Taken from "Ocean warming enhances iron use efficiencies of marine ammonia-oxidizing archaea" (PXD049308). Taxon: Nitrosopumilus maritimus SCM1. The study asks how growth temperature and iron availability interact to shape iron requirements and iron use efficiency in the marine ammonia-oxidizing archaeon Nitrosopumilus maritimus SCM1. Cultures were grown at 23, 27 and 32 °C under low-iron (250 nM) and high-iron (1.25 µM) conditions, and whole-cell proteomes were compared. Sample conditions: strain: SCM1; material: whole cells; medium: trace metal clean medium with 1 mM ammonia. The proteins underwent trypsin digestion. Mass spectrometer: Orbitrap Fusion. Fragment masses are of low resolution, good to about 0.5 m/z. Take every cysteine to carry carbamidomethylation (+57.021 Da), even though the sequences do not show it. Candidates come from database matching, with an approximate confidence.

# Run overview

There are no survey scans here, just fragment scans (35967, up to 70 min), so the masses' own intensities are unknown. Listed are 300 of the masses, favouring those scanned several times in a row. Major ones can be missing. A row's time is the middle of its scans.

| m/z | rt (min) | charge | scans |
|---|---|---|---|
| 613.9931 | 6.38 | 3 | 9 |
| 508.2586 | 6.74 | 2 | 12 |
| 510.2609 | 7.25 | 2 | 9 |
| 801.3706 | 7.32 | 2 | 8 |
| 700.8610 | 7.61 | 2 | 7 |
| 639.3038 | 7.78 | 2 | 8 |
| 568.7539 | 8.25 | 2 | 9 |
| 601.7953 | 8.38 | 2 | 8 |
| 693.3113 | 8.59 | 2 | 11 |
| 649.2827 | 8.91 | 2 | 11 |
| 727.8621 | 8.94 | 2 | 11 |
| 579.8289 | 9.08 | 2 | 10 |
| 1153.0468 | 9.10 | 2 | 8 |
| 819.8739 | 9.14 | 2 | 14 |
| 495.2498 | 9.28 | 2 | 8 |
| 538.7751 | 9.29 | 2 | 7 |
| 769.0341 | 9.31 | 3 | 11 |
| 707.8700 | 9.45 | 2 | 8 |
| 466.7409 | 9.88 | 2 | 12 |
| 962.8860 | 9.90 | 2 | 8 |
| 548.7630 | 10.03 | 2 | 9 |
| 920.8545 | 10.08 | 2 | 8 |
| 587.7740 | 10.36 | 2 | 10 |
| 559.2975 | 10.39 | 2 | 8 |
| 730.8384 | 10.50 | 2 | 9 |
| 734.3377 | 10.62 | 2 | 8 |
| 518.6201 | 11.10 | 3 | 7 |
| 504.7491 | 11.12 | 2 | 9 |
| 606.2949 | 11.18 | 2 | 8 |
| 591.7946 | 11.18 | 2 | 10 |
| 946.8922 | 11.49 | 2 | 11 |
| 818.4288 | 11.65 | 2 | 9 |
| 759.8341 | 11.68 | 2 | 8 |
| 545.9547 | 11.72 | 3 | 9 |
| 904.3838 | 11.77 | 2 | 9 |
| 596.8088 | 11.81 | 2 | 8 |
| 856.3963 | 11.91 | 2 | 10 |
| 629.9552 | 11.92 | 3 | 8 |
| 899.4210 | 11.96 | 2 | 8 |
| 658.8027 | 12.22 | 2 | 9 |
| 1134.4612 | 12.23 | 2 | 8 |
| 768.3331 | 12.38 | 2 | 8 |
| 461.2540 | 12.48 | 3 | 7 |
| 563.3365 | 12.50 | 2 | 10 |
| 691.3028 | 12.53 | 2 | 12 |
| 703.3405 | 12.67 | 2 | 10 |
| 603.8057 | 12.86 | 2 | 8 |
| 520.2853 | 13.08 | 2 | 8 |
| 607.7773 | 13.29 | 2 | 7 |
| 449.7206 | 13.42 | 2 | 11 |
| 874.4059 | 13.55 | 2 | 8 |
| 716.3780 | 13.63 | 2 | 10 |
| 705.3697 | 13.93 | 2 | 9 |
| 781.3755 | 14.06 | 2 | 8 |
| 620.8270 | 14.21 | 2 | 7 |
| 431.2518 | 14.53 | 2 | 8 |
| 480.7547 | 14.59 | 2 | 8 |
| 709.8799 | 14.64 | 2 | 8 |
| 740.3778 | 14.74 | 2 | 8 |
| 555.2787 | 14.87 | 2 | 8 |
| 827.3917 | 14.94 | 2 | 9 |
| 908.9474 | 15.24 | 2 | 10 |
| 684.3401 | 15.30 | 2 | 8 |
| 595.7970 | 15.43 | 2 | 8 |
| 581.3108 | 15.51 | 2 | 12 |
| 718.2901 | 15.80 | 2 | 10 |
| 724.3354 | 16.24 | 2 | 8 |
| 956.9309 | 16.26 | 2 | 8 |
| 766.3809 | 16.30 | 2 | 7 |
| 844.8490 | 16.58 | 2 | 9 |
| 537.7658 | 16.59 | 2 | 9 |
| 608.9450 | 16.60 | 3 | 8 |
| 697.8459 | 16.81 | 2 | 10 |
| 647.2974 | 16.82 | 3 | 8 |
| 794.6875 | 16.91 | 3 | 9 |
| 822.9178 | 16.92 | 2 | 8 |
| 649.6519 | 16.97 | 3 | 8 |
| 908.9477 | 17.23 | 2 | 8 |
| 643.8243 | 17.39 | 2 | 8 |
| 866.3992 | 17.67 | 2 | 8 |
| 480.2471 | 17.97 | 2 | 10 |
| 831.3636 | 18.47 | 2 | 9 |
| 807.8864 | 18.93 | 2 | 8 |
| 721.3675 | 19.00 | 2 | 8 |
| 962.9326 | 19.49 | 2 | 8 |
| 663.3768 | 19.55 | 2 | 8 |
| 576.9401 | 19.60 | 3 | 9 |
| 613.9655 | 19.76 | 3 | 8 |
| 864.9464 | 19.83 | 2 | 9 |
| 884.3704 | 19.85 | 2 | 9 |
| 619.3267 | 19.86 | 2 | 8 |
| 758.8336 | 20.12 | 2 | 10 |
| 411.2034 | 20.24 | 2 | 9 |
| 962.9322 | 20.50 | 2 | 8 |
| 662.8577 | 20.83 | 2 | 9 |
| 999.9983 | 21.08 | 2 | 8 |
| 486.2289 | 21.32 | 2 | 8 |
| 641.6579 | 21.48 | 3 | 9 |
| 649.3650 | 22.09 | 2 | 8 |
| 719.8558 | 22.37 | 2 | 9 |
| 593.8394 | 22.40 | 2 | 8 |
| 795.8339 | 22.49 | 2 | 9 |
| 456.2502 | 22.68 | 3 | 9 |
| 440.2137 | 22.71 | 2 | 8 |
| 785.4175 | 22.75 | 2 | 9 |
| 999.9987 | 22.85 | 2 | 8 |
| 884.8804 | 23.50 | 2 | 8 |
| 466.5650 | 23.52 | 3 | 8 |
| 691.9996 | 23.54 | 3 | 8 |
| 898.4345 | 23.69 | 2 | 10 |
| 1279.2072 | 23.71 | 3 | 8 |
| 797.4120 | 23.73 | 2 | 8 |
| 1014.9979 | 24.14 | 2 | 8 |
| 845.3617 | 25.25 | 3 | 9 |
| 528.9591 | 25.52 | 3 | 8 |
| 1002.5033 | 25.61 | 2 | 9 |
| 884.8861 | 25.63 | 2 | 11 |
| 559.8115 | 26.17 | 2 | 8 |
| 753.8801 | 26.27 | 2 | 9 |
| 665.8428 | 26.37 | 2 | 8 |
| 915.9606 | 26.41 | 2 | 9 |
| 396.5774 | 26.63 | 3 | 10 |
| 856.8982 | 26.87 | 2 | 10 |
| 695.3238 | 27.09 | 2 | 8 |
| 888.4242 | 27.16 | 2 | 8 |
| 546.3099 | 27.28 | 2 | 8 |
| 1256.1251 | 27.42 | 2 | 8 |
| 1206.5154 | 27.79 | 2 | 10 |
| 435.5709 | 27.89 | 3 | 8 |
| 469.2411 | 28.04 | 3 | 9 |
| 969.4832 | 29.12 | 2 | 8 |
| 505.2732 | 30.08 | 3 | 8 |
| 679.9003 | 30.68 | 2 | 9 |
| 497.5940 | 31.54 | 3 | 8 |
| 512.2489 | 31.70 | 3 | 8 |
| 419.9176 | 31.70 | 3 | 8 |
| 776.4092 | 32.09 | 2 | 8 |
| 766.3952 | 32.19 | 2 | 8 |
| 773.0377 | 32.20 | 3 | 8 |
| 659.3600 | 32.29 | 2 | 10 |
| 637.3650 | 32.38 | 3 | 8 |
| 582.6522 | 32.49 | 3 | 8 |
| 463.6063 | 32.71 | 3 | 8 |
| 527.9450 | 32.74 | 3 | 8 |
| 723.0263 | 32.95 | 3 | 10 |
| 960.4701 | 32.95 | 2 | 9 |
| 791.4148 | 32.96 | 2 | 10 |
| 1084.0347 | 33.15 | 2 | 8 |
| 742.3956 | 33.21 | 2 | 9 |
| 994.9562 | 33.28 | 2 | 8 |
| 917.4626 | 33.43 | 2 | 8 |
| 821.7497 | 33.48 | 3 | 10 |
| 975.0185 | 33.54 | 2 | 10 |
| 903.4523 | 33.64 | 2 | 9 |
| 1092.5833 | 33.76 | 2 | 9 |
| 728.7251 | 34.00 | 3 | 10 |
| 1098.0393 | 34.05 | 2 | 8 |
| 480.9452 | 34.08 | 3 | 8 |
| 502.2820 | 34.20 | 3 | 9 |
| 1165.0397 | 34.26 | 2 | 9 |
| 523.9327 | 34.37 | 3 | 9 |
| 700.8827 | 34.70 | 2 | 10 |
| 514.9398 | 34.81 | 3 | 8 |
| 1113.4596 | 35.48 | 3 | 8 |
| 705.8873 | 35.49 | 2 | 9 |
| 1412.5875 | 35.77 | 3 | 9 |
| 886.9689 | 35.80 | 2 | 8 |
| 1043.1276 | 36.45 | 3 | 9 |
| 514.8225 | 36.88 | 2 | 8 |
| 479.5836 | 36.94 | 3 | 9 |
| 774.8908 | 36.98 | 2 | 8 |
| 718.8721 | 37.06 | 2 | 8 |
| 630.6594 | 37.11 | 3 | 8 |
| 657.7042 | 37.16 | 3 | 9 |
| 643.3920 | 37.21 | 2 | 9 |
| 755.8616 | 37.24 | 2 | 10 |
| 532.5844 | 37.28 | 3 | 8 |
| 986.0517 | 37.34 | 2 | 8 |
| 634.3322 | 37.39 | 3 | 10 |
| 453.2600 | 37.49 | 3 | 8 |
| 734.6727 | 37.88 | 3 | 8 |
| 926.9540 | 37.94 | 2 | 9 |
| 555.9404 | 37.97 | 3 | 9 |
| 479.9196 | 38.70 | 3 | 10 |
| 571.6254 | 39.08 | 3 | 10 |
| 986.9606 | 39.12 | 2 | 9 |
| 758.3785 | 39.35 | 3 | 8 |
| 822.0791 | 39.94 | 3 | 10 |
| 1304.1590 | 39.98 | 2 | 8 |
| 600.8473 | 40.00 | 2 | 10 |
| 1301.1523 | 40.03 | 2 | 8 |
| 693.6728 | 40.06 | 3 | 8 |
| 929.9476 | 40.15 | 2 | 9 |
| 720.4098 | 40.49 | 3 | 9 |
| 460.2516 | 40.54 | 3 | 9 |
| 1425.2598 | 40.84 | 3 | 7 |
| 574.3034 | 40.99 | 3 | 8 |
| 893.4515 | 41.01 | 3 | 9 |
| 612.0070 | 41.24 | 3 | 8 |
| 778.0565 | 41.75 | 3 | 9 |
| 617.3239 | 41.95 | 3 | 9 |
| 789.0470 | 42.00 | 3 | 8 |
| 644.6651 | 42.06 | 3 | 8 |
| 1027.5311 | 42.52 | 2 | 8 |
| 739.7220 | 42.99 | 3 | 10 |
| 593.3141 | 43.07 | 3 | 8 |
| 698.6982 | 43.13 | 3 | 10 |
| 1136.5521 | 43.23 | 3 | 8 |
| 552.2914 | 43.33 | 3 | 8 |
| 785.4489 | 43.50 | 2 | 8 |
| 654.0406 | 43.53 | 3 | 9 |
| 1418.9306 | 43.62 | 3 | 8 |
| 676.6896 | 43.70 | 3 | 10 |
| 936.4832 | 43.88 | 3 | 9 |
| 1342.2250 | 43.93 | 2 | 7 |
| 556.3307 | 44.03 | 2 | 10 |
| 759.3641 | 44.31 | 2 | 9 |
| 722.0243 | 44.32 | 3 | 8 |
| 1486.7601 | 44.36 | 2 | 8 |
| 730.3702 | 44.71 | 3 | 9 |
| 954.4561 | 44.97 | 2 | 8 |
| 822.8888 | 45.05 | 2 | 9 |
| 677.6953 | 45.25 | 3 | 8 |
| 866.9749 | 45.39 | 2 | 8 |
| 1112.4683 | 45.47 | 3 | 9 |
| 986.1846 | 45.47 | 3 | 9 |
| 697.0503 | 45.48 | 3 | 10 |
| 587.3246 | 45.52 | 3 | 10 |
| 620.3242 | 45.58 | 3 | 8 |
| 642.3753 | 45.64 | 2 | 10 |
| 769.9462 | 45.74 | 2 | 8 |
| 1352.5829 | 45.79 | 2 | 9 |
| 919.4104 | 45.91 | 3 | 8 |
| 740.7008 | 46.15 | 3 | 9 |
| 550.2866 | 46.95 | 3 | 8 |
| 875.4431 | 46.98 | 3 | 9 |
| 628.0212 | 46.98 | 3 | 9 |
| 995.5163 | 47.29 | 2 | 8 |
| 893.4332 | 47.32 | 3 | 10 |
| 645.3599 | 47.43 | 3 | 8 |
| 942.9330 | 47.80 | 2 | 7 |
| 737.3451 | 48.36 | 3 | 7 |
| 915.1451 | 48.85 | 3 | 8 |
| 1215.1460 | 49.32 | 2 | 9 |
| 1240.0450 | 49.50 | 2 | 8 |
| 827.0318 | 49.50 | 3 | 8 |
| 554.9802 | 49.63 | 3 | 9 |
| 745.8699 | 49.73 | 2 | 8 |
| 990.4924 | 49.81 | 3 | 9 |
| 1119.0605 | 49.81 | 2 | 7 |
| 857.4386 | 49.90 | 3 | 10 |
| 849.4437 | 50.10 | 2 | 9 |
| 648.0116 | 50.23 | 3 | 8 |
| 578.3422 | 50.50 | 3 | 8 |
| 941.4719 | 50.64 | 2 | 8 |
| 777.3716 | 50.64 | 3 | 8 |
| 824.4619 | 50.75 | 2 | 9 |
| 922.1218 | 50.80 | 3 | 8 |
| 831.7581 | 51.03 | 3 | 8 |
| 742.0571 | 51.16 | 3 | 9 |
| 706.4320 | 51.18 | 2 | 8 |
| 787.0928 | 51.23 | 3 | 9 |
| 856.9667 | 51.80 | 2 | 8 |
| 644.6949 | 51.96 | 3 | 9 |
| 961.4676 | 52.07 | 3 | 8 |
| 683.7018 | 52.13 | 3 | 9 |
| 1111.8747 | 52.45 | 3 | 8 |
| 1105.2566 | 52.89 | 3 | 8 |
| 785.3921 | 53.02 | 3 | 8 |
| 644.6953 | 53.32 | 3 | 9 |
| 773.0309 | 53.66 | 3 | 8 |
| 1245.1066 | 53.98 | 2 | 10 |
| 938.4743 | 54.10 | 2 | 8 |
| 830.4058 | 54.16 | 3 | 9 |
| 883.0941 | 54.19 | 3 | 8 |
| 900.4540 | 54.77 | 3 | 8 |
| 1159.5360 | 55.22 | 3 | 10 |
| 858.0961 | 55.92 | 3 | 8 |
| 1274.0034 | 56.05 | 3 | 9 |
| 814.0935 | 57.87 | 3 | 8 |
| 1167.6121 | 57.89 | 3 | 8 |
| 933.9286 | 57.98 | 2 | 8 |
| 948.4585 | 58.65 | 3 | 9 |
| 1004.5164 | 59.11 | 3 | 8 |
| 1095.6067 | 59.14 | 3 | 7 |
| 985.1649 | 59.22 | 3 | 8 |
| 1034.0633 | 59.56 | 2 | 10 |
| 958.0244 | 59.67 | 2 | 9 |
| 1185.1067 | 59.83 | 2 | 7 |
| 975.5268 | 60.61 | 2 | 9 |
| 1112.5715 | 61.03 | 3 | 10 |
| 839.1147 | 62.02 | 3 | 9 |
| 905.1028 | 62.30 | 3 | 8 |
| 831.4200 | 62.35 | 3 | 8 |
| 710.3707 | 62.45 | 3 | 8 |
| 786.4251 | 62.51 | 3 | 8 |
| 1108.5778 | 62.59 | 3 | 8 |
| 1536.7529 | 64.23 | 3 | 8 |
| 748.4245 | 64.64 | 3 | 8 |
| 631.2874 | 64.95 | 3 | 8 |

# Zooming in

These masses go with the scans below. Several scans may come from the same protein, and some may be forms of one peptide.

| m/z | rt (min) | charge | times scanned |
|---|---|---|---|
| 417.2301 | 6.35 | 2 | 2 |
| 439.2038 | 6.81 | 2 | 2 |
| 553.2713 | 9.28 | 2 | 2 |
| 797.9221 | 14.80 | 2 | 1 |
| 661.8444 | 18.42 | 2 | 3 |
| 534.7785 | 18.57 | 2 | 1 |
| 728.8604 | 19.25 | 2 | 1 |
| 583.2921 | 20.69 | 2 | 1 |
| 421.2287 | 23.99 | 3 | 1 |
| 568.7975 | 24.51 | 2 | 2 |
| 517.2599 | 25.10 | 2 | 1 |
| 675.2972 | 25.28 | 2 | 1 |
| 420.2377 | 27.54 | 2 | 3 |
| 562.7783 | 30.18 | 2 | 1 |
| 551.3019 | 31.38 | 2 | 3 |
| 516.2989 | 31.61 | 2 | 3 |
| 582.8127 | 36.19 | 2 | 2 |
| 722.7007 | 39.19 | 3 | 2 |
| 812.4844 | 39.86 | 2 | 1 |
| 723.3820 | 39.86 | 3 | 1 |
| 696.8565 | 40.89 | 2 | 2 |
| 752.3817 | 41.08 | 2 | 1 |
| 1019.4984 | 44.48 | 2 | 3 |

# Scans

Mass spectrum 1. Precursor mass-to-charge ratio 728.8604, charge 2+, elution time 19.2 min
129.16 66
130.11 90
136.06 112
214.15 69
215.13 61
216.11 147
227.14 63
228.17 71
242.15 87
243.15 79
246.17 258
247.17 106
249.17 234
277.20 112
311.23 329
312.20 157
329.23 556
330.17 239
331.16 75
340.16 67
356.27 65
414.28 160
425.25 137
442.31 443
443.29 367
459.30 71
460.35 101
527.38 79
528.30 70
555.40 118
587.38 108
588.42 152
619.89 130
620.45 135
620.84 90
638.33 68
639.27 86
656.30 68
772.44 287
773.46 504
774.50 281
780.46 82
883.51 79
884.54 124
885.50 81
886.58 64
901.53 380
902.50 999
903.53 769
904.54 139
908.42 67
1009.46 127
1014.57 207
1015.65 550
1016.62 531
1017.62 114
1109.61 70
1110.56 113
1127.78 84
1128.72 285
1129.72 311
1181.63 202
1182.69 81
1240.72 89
Putative peptide: no peptide assigned

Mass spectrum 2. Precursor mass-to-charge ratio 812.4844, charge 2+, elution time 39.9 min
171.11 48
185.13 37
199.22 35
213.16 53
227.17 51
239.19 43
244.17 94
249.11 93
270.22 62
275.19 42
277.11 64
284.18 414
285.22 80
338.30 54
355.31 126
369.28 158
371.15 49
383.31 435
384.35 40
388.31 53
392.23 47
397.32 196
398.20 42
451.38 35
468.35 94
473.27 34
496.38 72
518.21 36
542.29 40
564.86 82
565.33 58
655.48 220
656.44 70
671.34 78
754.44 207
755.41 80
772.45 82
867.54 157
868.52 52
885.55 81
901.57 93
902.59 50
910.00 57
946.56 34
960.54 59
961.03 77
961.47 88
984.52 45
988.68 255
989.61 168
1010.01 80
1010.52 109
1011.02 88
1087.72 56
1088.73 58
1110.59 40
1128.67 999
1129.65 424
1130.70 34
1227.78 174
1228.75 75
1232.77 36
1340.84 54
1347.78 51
Putative peptide: IGIIVPTTELETIPK (confidence 90%)
Peaks accounted for: 244.17: y2, 1128.67: y10, 564.86: y10 2+, 1227.78: y11, 1340.84: y12, 171.11: b2, 284.18: b3, 397.32: b4, 496.38: b5, 227.17: y2-NH3, 1110.59: y10-H2O, 369.28: a4, 468.35: a5, 398.20: b4 isotope, 1129.65: y10 isotope, 1228.75: y11 isotope

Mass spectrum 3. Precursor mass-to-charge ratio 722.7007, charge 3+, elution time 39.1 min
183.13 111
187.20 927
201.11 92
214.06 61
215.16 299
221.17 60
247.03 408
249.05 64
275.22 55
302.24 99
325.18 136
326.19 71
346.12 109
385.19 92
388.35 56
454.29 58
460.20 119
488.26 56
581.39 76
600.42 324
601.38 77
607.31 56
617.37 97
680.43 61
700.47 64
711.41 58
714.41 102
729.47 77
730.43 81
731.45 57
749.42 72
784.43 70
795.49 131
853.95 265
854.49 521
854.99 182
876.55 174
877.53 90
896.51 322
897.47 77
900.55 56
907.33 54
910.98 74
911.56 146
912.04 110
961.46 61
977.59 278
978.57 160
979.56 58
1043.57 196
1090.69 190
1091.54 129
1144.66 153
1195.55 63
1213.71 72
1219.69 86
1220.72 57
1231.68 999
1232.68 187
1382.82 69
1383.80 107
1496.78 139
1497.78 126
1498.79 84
Putative peptide: MDVNPINYELTFEPDLKK (confidence 99%)
Peaks accounted for: 275.22: y2, 388.35: y3, 600.42: y5, 729.47: y6, 876.55: y7, 977.59: y8, 1090.69: y9, 1219.69: y10, 1382.82: y11, 1496.78: y12, 853.95: y14 2+, 910.98: y15 2+, 247.03: b2, 346.12: b3, 460.20: b4, 784.43: b7, 711.41: y6-H2O, 877.53: y7 isotope, 978.57: y8 isotope, 1091.54: y9 isotope, 1220.72: y10 isotope, 1497.78: y12 isotope

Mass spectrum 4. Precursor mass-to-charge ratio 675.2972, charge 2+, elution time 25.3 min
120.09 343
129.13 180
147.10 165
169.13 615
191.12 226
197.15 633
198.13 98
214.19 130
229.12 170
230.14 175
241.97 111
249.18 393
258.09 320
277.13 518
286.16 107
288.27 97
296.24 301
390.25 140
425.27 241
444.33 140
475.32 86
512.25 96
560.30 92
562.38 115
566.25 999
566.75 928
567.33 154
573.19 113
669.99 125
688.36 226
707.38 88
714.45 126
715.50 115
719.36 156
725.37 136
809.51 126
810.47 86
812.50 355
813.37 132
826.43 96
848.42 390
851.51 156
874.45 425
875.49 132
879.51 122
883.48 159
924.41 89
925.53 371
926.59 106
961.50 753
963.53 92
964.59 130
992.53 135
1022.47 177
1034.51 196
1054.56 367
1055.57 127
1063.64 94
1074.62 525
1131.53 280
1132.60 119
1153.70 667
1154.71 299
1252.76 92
Putative peptide: AFPCWDEPEAK (confidence 99%)
Peaks accounted for: 147.10: y1, 444.33: y4, 573.19: y5, 688.36: y6, 874.45: y7, 1034.51: y8, 1131.53: y9, 566.25: y9 2+, 129.13: y1-H2O, 191.12: a2, 288.27: a3, 120.09: Imm-F, 875.49: y7 isotope

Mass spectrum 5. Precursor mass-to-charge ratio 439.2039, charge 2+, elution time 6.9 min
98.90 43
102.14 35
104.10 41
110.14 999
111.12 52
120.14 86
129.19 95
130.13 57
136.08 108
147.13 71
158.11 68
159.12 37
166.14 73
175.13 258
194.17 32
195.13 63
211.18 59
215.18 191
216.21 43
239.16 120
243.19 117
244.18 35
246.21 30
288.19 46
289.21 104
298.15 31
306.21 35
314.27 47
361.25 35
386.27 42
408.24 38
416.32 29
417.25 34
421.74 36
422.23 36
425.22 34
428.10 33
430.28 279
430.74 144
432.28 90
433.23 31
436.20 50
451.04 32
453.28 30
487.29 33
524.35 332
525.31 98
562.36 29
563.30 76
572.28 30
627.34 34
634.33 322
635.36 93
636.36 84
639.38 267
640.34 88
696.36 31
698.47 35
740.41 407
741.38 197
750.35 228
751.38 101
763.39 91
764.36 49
Putative peptide: HTDAFMR (confidence 99%)
Peaks accounted for: 175.13: y1, 306.21: y2, 453.28: y3, 524.35: y4, 639.38: y5, 740.41: y6, 239.16: b2, 425.22: b4, 572.28: b5, 158.11: y1-NH3, 288.19: y2-H2O, 289.21: y2-NH3, 211.18: a2, 430.28: p-H2O 2+, 104.10: Imm-M, 120.14: Imm-F, 525.31: y4 isotope, 640.34: y5 isotope, 741.38: y6 isotope

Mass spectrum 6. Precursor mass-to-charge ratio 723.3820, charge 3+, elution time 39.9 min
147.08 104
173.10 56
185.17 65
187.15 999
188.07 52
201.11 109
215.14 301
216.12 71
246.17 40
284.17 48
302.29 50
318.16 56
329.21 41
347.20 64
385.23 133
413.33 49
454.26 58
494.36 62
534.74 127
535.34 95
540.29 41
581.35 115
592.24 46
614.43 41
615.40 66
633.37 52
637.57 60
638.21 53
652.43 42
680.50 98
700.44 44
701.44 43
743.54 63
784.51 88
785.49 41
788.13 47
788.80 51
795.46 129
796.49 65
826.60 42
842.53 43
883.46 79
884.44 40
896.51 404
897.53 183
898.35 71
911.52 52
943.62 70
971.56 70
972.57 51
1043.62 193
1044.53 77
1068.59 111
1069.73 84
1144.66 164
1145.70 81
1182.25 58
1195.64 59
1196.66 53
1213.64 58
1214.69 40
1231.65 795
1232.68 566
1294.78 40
Putative peptide: QPGFPQIDITQNNNDLIIK (confidence 75%)
Peaks accounted for: 147.08: y1, 187.15: y3 2+, 883.46: b8, 784.51: b14 2+, 638.21: b6-NH3, 540.29: b10-H2O 2+, 884.44: b8 isotope

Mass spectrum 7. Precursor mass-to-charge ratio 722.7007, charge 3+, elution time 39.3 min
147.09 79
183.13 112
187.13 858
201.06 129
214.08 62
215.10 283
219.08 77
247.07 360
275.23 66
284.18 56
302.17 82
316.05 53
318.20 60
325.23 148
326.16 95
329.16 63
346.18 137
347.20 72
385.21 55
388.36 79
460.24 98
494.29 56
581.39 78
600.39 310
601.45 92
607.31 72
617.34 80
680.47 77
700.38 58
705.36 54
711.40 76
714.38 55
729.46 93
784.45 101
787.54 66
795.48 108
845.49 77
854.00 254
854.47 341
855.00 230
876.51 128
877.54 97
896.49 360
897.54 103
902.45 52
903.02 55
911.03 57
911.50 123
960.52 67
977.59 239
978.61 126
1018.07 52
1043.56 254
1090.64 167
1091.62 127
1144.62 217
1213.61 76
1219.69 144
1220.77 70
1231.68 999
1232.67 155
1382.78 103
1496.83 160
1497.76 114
The same precursor as scan 3 and at about the same time. Recurring here: that scan's y7, y8, y9, y10, y11, y12, y14 2+ and y15 2+.
Putative peptide: MDVNPINYELTFEPDLKK (confidence 99%)
Peaks accounted for: 147.09: y1, 275.23: y2, 388.36: y3, 600.39: y5, 729.46: y6, 876.51: y7, 977.59: y8, 1090.64: y9, 1219.69: y10, 1382.78: y11, 1496.83: y12, 854.00: y14 2+, 911.03: y15 2+, 1018.07: y17 2+, 247.07: b2, 346.18: b3, 460.24: b4, 784.45: b7, 711.40: y6-H2O, 329.16: b3-NH3, 219.08: a2, 318.20: a3, 601.45: y5 isotope, 978.61: y8 isotope, 1091.62: y9 isotope, 1220.77: y10 isotope, 1497.76: y12 isotope

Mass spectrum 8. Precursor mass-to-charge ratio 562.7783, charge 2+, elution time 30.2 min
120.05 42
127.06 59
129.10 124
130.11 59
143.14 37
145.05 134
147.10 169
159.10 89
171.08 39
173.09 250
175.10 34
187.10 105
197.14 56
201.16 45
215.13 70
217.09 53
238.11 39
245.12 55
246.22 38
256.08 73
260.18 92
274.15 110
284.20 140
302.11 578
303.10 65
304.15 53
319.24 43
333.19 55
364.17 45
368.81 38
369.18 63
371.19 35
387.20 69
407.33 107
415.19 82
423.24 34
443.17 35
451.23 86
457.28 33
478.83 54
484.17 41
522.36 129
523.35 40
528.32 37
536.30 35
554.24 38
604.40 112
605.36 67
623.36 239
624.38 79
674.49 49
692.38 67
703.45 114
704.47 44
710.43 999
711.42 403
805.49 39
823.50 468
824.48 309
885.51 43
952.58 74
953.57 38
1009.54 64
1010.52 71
Putative peptide: DGLFETVSEK (confidence 90%)
Peaks accounted for: 147.10: y1, 692.38: y6, 952.58: y8, 1009.54: y9, 173.09: b2, 129.10: y1-H2O, 674.49: y6-H2O, 415.19: b4-H2O, 145.05: a2, 120.05: Imm-F, 953.57: y8 isotope

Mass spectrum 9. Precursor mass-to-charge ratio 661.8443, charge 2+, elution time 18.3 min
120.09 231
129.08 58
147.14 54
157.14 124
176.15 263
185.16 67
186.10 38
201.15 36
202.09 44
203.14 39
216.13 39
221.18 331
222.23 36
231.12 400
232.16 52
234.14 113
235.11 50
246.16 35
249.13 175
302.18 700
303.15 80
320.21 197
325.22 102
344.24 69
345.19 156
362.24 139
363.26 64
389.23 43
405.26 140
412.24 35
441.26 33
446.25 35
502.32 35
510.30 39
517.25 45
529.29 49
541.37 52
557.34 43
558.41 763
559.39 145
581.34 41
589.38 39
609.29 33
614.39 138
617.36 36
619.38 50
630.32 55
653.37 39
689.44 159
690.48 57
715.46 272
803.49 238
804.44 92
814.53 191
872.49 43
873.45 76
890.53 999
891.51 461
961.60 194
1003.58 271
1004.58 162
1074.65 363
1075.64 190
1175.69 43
Putative peptide: FTAISNMPVQSK (confidence 99%)
Peaks accounted for: 147.14: y1, 234.14: y2, 362.24: y3, 558.41: y5, 689.44: y6, 803.49: y7, 890.53: y8, 1003.58: y9, 1074.65: y10, 1175.69: y11, 249.13: b2, 320.21: b3, 961.60: b9, 129.08: y1-H2O, 216.13: y2-H2O, 344.24: y3-H2O, 541.37: y5-NH3, 872.49: y8-H2O, 873.45: y8-NH3, 231.12: b2-H2O, 302.18: b3-H2O, 617.36: b6-NH3, 221.18: a2, 405.26: a4, 345.19: y6 2+ or y3-NH3, 559.39: y5 isotope, 690.48: y6 isotope, 804.44: y7 isotope, 891.51: y8 isotope, 1004.58: y9 isotope, 1075.64: y10 isotope

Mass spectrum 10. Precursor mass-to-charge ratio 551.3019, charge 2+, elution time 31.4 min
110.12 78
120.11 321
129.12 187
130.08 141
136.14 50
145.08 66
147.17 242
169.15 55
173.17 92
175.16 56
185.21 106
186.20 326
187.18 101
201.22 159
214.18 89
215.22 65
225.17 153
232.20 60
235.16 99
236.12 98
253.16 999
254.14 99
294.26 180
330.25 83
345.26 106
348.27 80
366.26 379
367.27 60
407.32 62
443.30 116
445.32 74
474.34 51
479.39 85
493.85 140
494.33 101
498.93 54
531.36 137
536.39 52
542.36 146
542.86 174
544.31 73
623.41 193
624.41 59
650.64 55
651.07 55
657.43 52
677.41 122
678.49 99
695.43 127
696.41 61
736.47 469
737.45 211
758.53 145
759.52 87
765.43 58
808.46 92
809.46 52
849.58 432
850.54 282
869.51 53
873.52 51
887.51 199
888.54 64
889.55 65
Putative peptide: DHIISELFK (confidence 99%)
Peaks accounted for: 147.17: y1, 294.26: y2, 407.32: y3, 536.39: y4, 623.41: y5, 736.47: y6, 849.58: y7, 493.85: y8 2+, 253.16: b2, 366.26: b3, 479.39: b4, 695.43: b6, 808.46: b7, 129.12: y1-H2O, 235.16: b2-H2O, 348.27: b3-H2O, 677.41: b6-H2O, 225.17: a2, 542.36: p-H2O 2+, 110.12: Imm-H, 120.11: Imm-F, 367.27: b3 isotope, 624.41: y5 isotope, 696.41: b6 isotope, 737.45: y6 isotope, 809.46: b7 isotope, 850.54: y7 isotope

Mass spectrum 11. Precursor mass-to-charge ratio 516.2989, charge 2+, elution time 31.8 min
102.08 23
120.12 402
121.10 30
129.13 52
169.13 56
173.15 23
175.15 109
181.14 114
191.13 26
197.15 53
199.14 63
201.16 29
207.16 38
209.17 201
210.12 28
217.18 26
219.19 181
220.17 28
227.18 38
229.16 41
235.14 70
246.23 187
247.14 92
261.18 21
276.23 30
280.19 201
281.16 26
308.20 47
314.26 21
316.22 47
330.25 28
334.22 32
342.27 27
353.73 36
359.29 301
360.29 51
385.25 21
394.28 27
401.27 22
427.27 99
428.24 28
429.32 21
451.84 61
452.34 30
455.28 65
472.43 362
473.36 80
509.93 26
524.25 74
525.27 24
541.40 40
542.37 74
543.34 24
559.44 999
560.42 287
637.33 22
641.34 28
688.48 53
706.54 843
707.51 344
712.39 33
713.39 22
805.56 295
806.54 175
Putative peptide: EPVFSIIAR (confidence 99%)
Peaks accounted for: 175.15: y1, 246.23: y2, 359.29: y3, 472.43: y4, 559.44: y5, 280.19: y5 2+, 706.54: y6, 805.56: y7, 227.18: b2, 473.36: b4, 229.16: y2-NH3, 342.27: y3-NH3, 541.40: y5-H2O, 688.48: y6-H2O, 209.17: b2-H2O, 308.20: b3-H2O, 102.08: a1, 199.14: a2, 120.12: Imm-F, 360.29: y3 isotope, 707.51: y6 isotope, 806.54: y7 isotope

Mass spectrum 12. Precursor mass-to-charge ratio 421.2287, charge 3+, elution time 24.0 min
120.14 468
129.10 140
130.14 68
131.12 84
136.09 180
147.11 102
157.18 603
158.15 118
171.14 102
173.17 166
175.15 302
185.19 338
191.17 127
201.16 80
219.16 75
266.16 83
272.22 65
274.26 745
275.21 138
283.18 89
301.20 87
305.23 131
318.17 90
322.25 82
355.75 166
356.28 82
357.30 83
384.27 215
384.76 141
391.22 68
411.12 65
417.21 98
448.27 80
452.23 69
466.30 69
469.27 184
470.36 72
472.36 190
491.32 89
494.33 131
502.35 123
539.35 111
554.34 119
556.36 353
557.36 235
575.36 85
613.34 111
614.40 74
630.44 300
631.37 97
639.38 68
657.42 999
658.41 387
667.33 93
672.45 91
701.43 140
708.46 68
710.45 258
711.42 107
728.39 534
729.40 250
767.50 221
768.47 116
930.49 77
Putative peptide: IAFYHQLDVR (confidence 99%)
Peaks accounted for: 175.15: y1, 274.26: y2, 502.35: y4, 630.44: y5, 767.50: y6, 384.27: y6 2+, 930.49: y7, 539.35: y8 2+, 185.19: b2, 157.18: a2 or y1-H2O, 120.14: Imm-F, 136.09: Imm-Y, 631.37: y5 isotope, 768.47: y6 isotope

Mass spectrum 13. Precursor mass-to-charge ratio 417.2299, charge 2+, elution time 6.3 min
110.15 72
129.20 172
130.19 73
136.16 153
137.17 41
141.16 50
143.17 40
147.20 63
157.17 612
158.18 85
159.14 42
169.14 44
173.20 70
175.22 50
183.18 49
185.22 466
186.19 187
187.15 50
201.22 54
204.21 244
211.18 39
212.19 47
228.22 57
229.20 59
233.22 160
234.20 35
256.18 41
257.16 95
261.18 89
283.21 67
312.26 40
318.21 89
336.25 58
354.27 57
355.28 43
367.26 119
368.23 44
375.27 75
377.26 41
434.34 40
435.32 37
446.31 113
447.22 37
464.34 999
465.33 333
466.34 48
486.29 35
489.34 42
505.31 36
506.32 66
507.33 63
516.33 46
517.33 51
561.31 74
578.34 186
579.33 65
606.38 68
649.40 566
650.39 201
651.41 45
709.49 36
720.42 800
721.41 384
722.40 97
Putative peptide: IAANPYGK (confidence 99%)
Peaks accounted for: 147.20: y1, 204.21: y2, 367.26: y3, 464.34: y4, 578.34: y5, 649.40: y6, 720.42: y7, 185.22: b2, 256.18: b3, 129.20: y1-H2O, 446.31: y4-H2O, 561.31: y5-NH3, 157.17: a2, 228.22: a3, 136.16: Imm-Y, 465.33: y4 isotope, 579.33: y5 isotope, 650.39: y6 isotope, 721.41: y7 isotope

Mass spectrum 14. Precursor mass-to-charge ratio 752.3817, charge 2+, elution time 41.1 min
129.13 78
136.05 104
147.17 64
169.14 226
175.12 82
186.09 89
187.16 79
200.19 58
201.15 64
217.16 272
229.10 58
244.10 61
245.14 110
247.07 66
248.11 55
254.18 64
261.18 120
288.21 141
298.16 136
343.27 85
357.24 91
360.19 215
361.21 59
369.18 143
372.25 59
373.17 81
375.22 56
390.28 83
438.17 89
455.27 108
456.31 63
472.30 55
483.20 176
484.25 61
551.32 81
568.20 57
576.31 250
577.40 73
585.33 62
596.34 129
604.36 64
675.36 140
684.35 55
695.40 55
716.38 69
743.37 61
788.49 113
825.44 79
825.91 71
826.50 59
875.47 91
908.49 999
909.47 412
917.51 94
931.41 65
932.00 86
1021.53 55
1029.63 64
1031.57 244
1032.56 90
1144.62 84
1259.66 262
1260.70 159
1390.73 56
Putative peptide: IMDLNELVWENK (confidence 99%)
Peaks accounted for: 147.17: y1, 261.18: y2, 390.28: y3, 576.31: y4, 675.36: y5, 788.49: y6, 917.51: y7, 1031.57: y8, 1144.62: y9, 1259.66: y10, 1390.73: y11, 245.14: b2, 360.19: b3, 716.38: b6, 129.13: y1-H2O, 244.10: y2-NH3, 372.25: y3-H2O, 373.17: y3-NH3, 455.27: b4-H2O, 217.16: a2, 743.37: p-H2O 2+, 361.21: b3 isotope, 577.40: y4 isotope, 1032.56: y8 isotope, 1260.70: y10 isotope

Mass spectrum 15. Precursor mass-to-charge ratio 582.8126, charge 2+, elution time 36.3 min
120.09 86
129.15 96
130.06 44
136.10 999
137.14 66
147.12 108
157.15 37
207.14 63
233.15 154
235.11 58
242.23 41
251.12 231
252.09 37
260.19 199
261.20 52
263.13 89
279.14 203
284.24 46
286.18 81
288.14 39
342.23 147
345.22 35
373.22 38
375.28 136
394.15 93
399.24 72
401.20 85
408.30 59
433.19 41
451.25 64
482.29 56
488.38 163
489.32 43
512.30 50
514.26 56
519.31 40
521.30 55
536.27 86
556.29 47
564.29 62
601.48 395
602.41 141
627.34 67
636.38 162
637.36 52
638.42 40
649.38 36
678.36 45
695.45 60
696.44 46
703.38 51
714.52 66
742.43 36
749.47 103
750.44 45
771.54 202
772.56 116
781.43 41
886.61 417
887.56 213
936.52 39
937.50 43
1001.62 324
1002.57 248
Putative peptide: YDDGILLDLK (confidence 99%)
Peaks accounted for: 147.12: y1, 260.19: y2, 375.28: y3, 488.38: y4, 601.48: y5, 714.52: y6, 771.54: y7, 886.61: y8, 1001.62: y9, 279.14: b2, 394.15: b3, 451.25: b4, 564.29: b5, 129.15: y1-H2O, 242.23: y2-H2O, 433.19: b4-H2O, 251.12: a2, 536.27: a5, 649.38: a6, 489.32: y4 isotope, 602.41: y5 isotope, 772.56: y7 isotope, 887.56: y8 isotope, 1002.57: y9 isotope

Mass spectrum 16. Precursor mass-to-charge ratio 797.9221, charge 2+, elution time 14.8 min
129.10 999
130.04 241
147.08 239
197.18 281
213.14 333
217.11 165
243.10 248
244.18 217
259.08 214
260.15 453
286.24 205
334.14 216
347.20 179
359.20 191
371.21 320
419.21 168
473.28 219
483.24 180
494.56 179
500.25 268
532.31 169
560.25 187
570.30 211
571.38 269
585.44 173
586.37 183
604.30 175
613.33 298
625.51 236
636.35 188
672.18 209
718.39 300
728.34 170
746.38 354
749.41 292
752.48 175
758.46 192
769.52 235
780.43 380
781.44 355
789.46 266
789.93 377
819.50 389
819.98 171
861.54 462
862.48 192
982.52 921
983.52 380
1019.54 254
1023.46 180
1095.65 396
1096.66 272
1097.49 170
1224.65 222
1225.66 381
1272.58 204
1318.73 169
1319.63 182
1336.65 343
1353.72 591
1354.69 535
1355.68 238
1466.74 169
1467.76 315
Putative peptide: KIEEIYTNQESIK (confidence 99%)
Peaks accounted for: 147.08: y1, 260.15: y2, 347.20: y3, 604.30: y5, 718.39: y6, 819.50: y7, 982.52: y8, 1095.65: y9, 1224.65: y10, 1353.72: y11, 1466.74: y12, 371.21: b3, 500.25: b4, 613.33: b5, 129.10: y1-H2O, 243.10: y2-NH3, 586.37: y5-H2O, 1336.65: y11-NH3, 483.24: b4-NH3, 758.46: b6-H2O, 585.44: a5, 983.52: y8 isotope, 1096.66: y9 isotope, 1354.69: y11 isotope

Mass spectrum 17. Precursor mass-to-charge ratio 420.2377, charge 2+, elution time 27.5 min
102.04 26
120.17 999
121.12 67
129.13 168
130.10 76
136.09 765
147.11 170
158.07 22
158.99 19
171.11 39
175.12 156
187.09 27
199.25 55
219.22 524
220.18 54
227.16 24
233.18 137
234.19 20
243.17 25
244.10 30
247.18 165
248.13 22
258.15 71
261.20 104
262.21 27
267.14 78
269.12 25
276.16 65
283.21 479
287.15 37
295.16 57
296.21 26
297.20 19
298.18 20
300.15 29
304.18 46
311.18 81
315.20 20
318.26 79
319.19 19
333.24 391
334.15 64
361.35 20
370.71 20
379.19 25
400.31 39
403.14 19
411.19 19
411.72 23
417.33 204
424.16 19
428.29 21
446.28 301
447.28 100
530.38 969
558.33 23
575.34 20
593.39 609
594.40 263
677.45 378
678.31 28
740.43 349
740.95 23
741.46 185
Putative peptide: VFFLGEK (confidence 99%)
Peaks accounted for: 147.11: y1, 276.16: y2, 333.24: y3, 446.28: y4, 593.39: y5, 740.43: y6, 370.71: y6 2+, 247.18: b2, 129.13: y1-H2O, 258.15: y2-H2O, 315.20: y3-H2O, 428.29: y4-H2O, 575.34: y5-H2O, 219.22: a2, 120.17: Imm-F, 447.28: y4 isotope, 594.40: y5 isotope

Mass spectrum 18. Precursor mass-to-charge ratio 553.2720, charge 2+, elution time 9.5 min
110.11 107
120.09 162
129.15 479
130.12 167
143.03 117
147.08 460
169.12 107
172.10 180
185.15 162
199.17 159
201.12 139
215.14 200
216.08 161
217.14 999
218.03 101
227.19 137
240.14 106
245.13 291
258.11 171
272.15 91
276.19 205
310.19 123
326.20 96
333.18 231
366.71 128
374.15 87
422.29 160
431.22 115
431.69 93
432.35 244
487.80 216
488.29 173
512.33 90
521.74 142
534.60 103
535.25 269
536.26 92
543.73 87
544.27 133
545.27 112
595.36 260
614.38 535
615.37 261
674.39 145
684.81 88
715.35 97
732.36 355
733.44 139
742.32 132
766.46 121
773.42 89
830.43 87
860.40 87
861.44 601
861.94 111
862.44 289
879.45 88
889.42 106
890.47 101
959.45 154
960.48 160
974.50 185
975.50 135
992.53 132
Putative peptide: MLEHYVGEK (confidence 99%)
Peaks accounted for: 147.08: y1, 276.19: y2, 333.18: y3, 432.35: y4, 595.36: y5, 732.36: y6, 366.71: y6 2+, 861.44: y7, 431.22: y7 2+, 974.50: y8, 487.80: y8 2+, 245.13: b2, 374.15: b3, 674.39: b5, 773.42: b6, 830.43: b7, 959.45: b8, 129.15: y1-H2O, 258.11: y2-H2O, 715.35: y6-NH3, 227.19: b2-H2O, 217.14: a2, 544.27: p-H2O 2+, 110.11: Imm-H, 733.44: y6 isotope, 975.50: y8 isotope

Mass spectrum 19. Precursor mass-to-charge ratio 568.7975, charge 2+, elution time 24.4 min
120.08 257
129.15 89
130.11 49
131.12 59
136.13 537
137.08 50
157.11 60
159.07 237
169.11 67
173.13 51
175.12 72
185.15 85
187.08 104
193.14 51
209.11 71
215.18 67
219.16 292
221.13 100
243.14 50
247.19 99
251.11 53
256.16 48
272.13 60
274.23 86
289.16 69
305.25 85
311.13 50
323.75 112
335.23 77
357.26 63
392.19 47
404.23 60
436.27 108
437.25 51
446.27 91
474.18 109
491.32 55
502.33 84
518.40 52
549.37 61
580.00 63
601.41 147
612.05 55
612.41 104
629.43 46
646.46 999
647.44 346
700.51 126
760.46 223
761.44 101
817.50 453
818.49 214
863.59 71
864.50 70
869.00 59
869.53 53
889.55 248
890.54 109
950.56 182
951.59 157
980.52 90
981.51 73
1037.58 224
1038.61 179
Putative peptide: VGYGNPLFNR (confidence 99%)
Peaks accounted for: 175.12: y1, 289.16: y2, 436.27: y3, 549.37: y4, 646.46: y5, 323.75: y5 2+, 760.46: y6, 817.50: y7, 980.52: y8, 1037.58: y9, 157.11: b2, 491.32: b5, 272.13: y2-NH3, 629.43: y5-NH3, 474.18: b5-NH3, 129.15: a2, 120.08: Imm-F, 136.13: Imm-Y, 647.44: y5 isotope, 761.44: y6 isotope, 818.49: y7 isotope, 1038.61: y9 isotope

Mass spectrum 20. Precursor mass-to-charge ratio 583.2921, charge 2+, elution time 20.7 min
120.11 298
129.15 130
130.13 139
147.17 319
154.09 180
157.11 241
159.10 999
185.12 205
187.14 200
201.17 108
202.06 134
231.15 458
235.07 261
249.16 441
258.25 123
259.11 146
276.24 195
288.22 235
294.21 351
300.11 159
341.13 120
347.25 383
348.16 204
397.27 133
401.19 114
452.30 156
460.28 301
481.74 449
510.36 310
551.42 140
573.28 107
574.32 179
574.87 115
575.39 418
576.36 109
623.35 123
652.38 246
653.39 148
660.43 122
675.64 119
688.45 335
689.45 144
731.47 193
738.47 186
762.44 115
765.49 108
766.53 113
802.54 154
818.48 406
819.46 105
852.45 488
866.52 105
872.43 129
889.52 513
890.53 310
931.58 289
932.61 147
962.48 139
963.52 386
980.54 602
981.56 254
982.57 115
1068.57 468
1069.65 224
Putative peptide: EFSNLDIAEK (confidence 99%)
Peaks accounted for: 147.17: y1, 276.24: y2, 347.25: y3, 460.28: y4, 575.39: y5, 288.22: y5 2+, 688.45: y6, 802.54: y7, 889.52: y8, 129.15: y1-H2O, 130.13: y1-NH3, 259.11: b2-H2O, 573.28: b5-H2O, 872.43: b8-H2O, 249.16: a2, 120.11: Imm-F, 576.36: y5 isotope, 689.45: y6 isotope

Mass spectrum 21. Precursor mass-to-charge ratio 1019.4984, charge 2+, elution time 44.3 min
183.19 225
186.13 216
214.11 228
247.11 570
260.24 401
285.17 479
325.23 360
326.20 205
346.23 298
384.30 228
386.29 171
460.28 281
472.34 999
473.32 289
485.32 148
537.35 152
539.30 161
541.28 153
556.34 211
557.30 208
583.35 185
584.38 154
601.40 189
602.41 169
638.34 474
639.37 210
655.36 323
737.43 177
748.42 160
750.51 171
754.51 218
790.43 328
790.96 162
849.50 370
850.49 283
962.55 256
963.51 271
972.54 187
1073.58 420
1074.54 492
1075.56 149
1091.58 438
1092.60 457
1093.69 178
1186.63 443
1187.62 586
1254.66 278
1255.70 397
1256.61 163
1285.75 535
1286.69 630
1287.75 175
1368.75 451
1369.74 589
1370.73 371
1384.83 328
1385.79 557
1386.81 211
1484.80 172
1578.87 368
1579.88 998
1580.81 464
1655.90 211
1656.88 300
Compared with scan 3, this peptide measures about 128.10 Da lighter. The peaks in common include scan 3's b2, b3 and b4. Shifted by that mass: that scan's y3 to 260.24 (y2 here), y5 to 472.34 (y4 here), y6 to 601.40 (y5 here), y7 to 748.42 (y6 here), y8 to 849.50 (y7 here).
Putative peptide: MDVNPINYELTFEPDLK (confidence 99%)
Peaks accounted for: 260.24: y2, 472.34: y4, 601.40: y5, 748.42: y6, 849.50: y7, 962.55: y8, 1091.58: y9, 1254.66: y10, 1368.75: y11, 1578.87: y13, 247.11: b2, 346.23: b3, 460.28: b4, 557.30: b5, 583.35: y5-H2O, 537.35: y9-H2O 2+, 539.30: b5-H2O, 473.32: y4 isotope

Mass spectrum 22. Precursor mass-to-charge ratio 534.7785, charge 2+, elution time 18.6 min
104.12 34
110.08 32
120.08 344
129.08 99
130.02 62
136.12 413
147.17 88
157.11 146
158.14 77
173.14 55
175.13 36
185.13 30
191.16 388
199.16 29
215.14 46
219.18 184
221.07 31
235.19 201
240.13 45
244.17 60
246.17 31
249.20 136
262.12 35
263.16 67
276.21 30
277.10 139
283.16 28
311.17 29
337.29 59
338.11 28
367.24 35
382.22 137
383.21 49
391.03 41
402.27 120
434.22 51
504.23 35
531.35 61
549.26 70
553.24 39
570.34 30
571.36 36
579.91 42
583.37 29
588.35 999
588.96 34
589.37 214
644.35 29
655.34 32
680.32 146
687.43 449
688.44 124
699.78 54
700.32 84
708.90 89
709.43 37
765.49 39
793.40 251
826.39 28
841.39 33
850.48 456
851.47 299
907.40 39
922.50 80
Putative peptide: AFYVGEGVAR (confidence 99%)
Peaks accounted for: 175.13: y1, 246.17: y2, 402.27: y4, 531.35: y5, 588.35: y6, 687.43: y7, 850.48: y8, 219.18: b2, 382.22: b3, 157.11: y1-H2O, 570.34: y6-H2O, 571.36: y6-NH3, 191.16: a2, 120.08: Imm-F, 136.12: Imm-Y, 383.21: b3 isotope, 688.44: y7 isotope, 851.47: y8 isotope

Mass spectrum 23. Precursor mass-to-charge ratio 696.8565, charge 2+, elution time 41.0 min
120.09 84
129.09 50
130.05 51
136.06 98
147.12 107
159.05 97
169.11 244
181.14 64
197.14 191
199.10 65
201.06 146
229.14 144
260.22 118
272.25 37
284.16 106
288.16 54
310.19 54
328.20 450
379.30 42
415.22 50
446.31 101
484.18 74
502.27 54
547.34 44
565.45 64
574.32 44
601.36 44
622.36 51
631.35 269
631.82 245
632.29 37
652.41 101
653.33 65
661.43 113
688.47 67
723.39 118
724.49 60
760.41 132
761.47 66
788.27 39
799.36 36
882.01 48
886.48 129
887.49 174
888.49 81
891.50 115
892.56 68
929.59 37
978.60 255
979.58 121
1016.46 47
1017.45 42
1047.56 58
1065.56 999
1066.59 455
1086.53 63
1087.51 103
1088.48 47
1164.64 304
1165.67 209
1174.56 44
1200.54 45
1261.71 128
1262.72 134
Putative peptide: MPVSSMVNTWLK (confidence 99%)
Peaks accounted for: 147.12: y1, 260.22: y2, 446.31: y3, 547.34: y4, 661.43: y5, 760.41: y6, 891.50: y7, 978.60: y8, 1065.56: y9, 1164.64: y10, 1261.71: y11, 631.35: y11 2+, 229.14: b2, 328.20: b3, 415.22: b4, 502.27: b5, 129.09: y1-H2O, 130.05: y1-NH3, 1047.56: y9-H2O, 622.36: y11-H2O 2+, 310.19: b3-H2O, 484.18: b5-H2O, 929.59: b9-H2O, 201.06: a2, 159.05: Imm-W, 761.47: y6 isotope, 892.56: y7 isotope, 979.58: y8 isotope, 1066.59: y9 isotope, 1165.67: y10 isotope

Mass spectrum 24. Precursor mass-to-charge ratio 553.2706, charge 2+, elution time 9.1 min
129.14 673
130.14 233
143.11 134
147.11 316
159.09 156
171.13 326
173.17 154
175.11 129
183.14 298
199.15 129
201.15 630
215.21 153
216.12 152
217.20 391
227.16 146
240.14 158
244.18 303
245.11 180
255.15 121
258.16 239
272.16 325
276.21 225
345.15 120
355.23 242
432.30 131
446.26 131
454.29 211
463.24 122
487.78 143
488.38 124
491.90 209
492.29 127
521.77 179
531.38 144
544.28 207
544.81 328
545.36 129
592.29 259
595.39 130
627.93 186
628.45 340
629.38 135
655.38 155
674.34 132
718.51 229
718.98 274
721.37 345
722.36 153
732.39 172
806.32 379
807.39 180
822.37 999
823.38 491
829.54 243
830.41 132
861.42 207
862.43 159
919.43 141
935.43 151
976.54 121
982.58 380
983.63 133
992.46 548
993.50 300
Same precursor as scan 18 and at about the same time. Shared peaks include that scan's b5, y1, y2, y4, y5, y6, y7 and y8 2+.
Putative peptide: MLEHYVGEK (confidence 99%)
Peaks accounted for: 147.11: y1, 276.21: y2, 432.30: y4, 595.39: y5, 732.39: y6, 861.42: y7, 487.78: y8 2+, 674.34: b5, 129.14: y1-H2O, 258.16: y2-H2O, 227.16: b2-H2O, 217.20: a2, 544.28: p-H2O 2+

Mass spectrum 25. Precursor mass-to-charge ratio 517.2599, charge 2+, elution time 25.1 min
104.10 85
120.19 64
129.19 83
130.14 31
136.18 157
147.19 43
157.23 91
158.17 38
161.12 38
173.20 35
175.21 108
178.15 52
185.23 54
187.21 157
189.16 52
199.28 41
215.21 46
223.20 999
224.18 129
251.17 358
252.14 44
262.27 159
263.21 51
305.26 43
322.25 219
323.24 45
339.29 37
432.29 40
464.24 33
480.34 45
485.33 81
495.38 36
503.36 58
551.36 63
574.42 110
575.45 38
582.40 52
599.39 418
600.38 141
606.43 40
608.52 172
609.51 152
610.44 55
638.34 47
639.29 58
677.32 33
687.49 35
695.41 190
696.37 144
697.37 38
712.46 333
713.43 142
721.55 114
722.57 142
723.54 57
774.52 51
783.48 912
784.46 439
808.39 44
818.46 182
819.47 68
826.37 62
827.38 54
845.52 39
Putative peptide: SYAINYFR (confidence 99%)
Peaks accounted for: 175.21: y1, 485.33: y3, 599.39: y4, 712.46: y5, 783.48: y6, 251.17: b2, 157.23: y1-H2O, 305.26: y2-NH3, 582.40: y4-NH3, 223.20: a2, 322.25: b3 or y2, 695.41: b6-NH3 or y5-NH3, 120.19: Imm-F, 136.18: Imm-Y, 600.38: y4 isotope, 713.43: y5 isotope, 784.46: y6 isotope

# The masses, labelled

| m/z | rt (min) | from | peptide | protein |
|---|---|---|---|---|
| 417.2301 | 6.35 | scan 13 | IAANPYGK | Aminopeptidase (A9A2E2) |
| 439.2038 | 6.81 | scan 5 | HTDAFMR | Aminopeptidase (A9A2E2) |
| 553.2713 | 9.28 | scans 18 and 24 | MLEHYVGEK | Aminopeptidase (A9A2E2) |
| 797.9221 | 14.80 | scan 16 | KIEEIYTNQESIK | CDP-glycerol:poly(Glycerophosphate) glycerophosphotransferase (A9A3D1) |
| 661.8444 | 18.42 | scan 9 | FTAISNMPVQSK | Aminopeptidase (A9A2E2) |
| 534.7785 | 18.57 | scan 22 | AFYVGEGVAR | CDP-glycerol:poly(Glycerophosphate) glycerophosphotransferase (A9A3D1) |
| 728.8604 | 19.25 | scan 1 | unknown | - |
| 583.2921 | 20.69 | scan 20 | EFSNLDIAEK | CDP-glycerol:poly(Glycerophosphate) glycerophosphotransferase (A9A3D1) |
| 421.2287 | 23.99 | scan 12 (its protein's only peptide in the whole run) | IAFYHQLDVR | Roadblock/LC7 family protein (A9A3U9) (rests on one peptide) |
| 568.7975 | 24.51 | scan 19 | VGYGNPLFNR | Aminopeptidase (A9A2E2) |
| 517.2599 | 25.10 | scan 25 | SYAINYFR | Aminopeptidase (A9A2E2) |
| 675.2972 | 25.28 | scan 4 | AFPCWDEPEAK | Aminopeptidase (A9A2E2) |
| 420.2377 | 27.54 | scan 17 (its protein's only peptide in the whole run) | VFFLGEK | 2-hydroxy-3-oxopropionate reductase (A9A3A2) (rests on one peptide) |
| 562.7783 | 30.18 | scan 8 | DGLFETVSEK | CDP-glycerol:poly(Glycerophosphate) glycerophosphotransferase (A9A3D1) |
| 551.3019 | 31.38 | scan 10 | DHIISELFK | Transcriptional regulator, AsnC family (A9A605) |
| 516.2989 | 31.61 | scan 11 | EPVFSIIAR | Aminopeptidase (A9A2E2) |
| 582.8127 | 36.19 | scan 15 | YDDGILLDLK | Aminopeptidase (A9A2E2) |
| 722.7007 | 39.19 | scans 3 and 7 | MDVNPINYELTFEPDLKK | Aminopeptidase (A9A2E2) |
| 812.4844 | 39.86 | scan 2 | IGIIVPTTELETIPK | CDP-glycerol:poly(Glycerophosphate) glycerophosphotransferase (A9A3D1) |
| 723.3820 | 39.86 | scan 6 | QPGFPQIDITQNNNDLIIK (uncertain) | Aminopeptidase (A9A2E2), if the peptide is right |
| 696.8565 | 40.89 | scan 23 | MPVSSMVNTWLK | Aminopeptidase (A9A2E2) |
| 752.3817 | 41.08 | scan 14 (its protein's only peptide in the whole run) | IMDLNELVWENK | PRTase-CE domain-containing protein (A9A4R6) (rests on one peptide) |
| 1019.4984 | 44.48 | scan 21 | MDVNPINYELTFEPDLK | Aminopeptidase (A9A2E2) |

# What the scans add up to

- Scans 2, 8, 16, 20 and 22: 5 peptides of CDP-glycerol:poly(Glycerophosphate) glycerophosphotransferase (Nmar_0664, A9A3D1). These scans cover residues 14-23, 74-83, 207-216 and 324-351 of its 383 residues.
- Scans 3, 4, 5, 7, 9, 11, 13, 15, 18, 19, 21, 23, 24 and 25: 12 peptides of Aminopeptidase (Nmar_0957, A9A2E2). These scans cover residues 1-18, 128-138, 151-162, 384-392, 425-436, 518-527, 602-609, 625-631, 670-678, 741-748 and 766-775 of its 830 residues. Scan 6 may belong here too.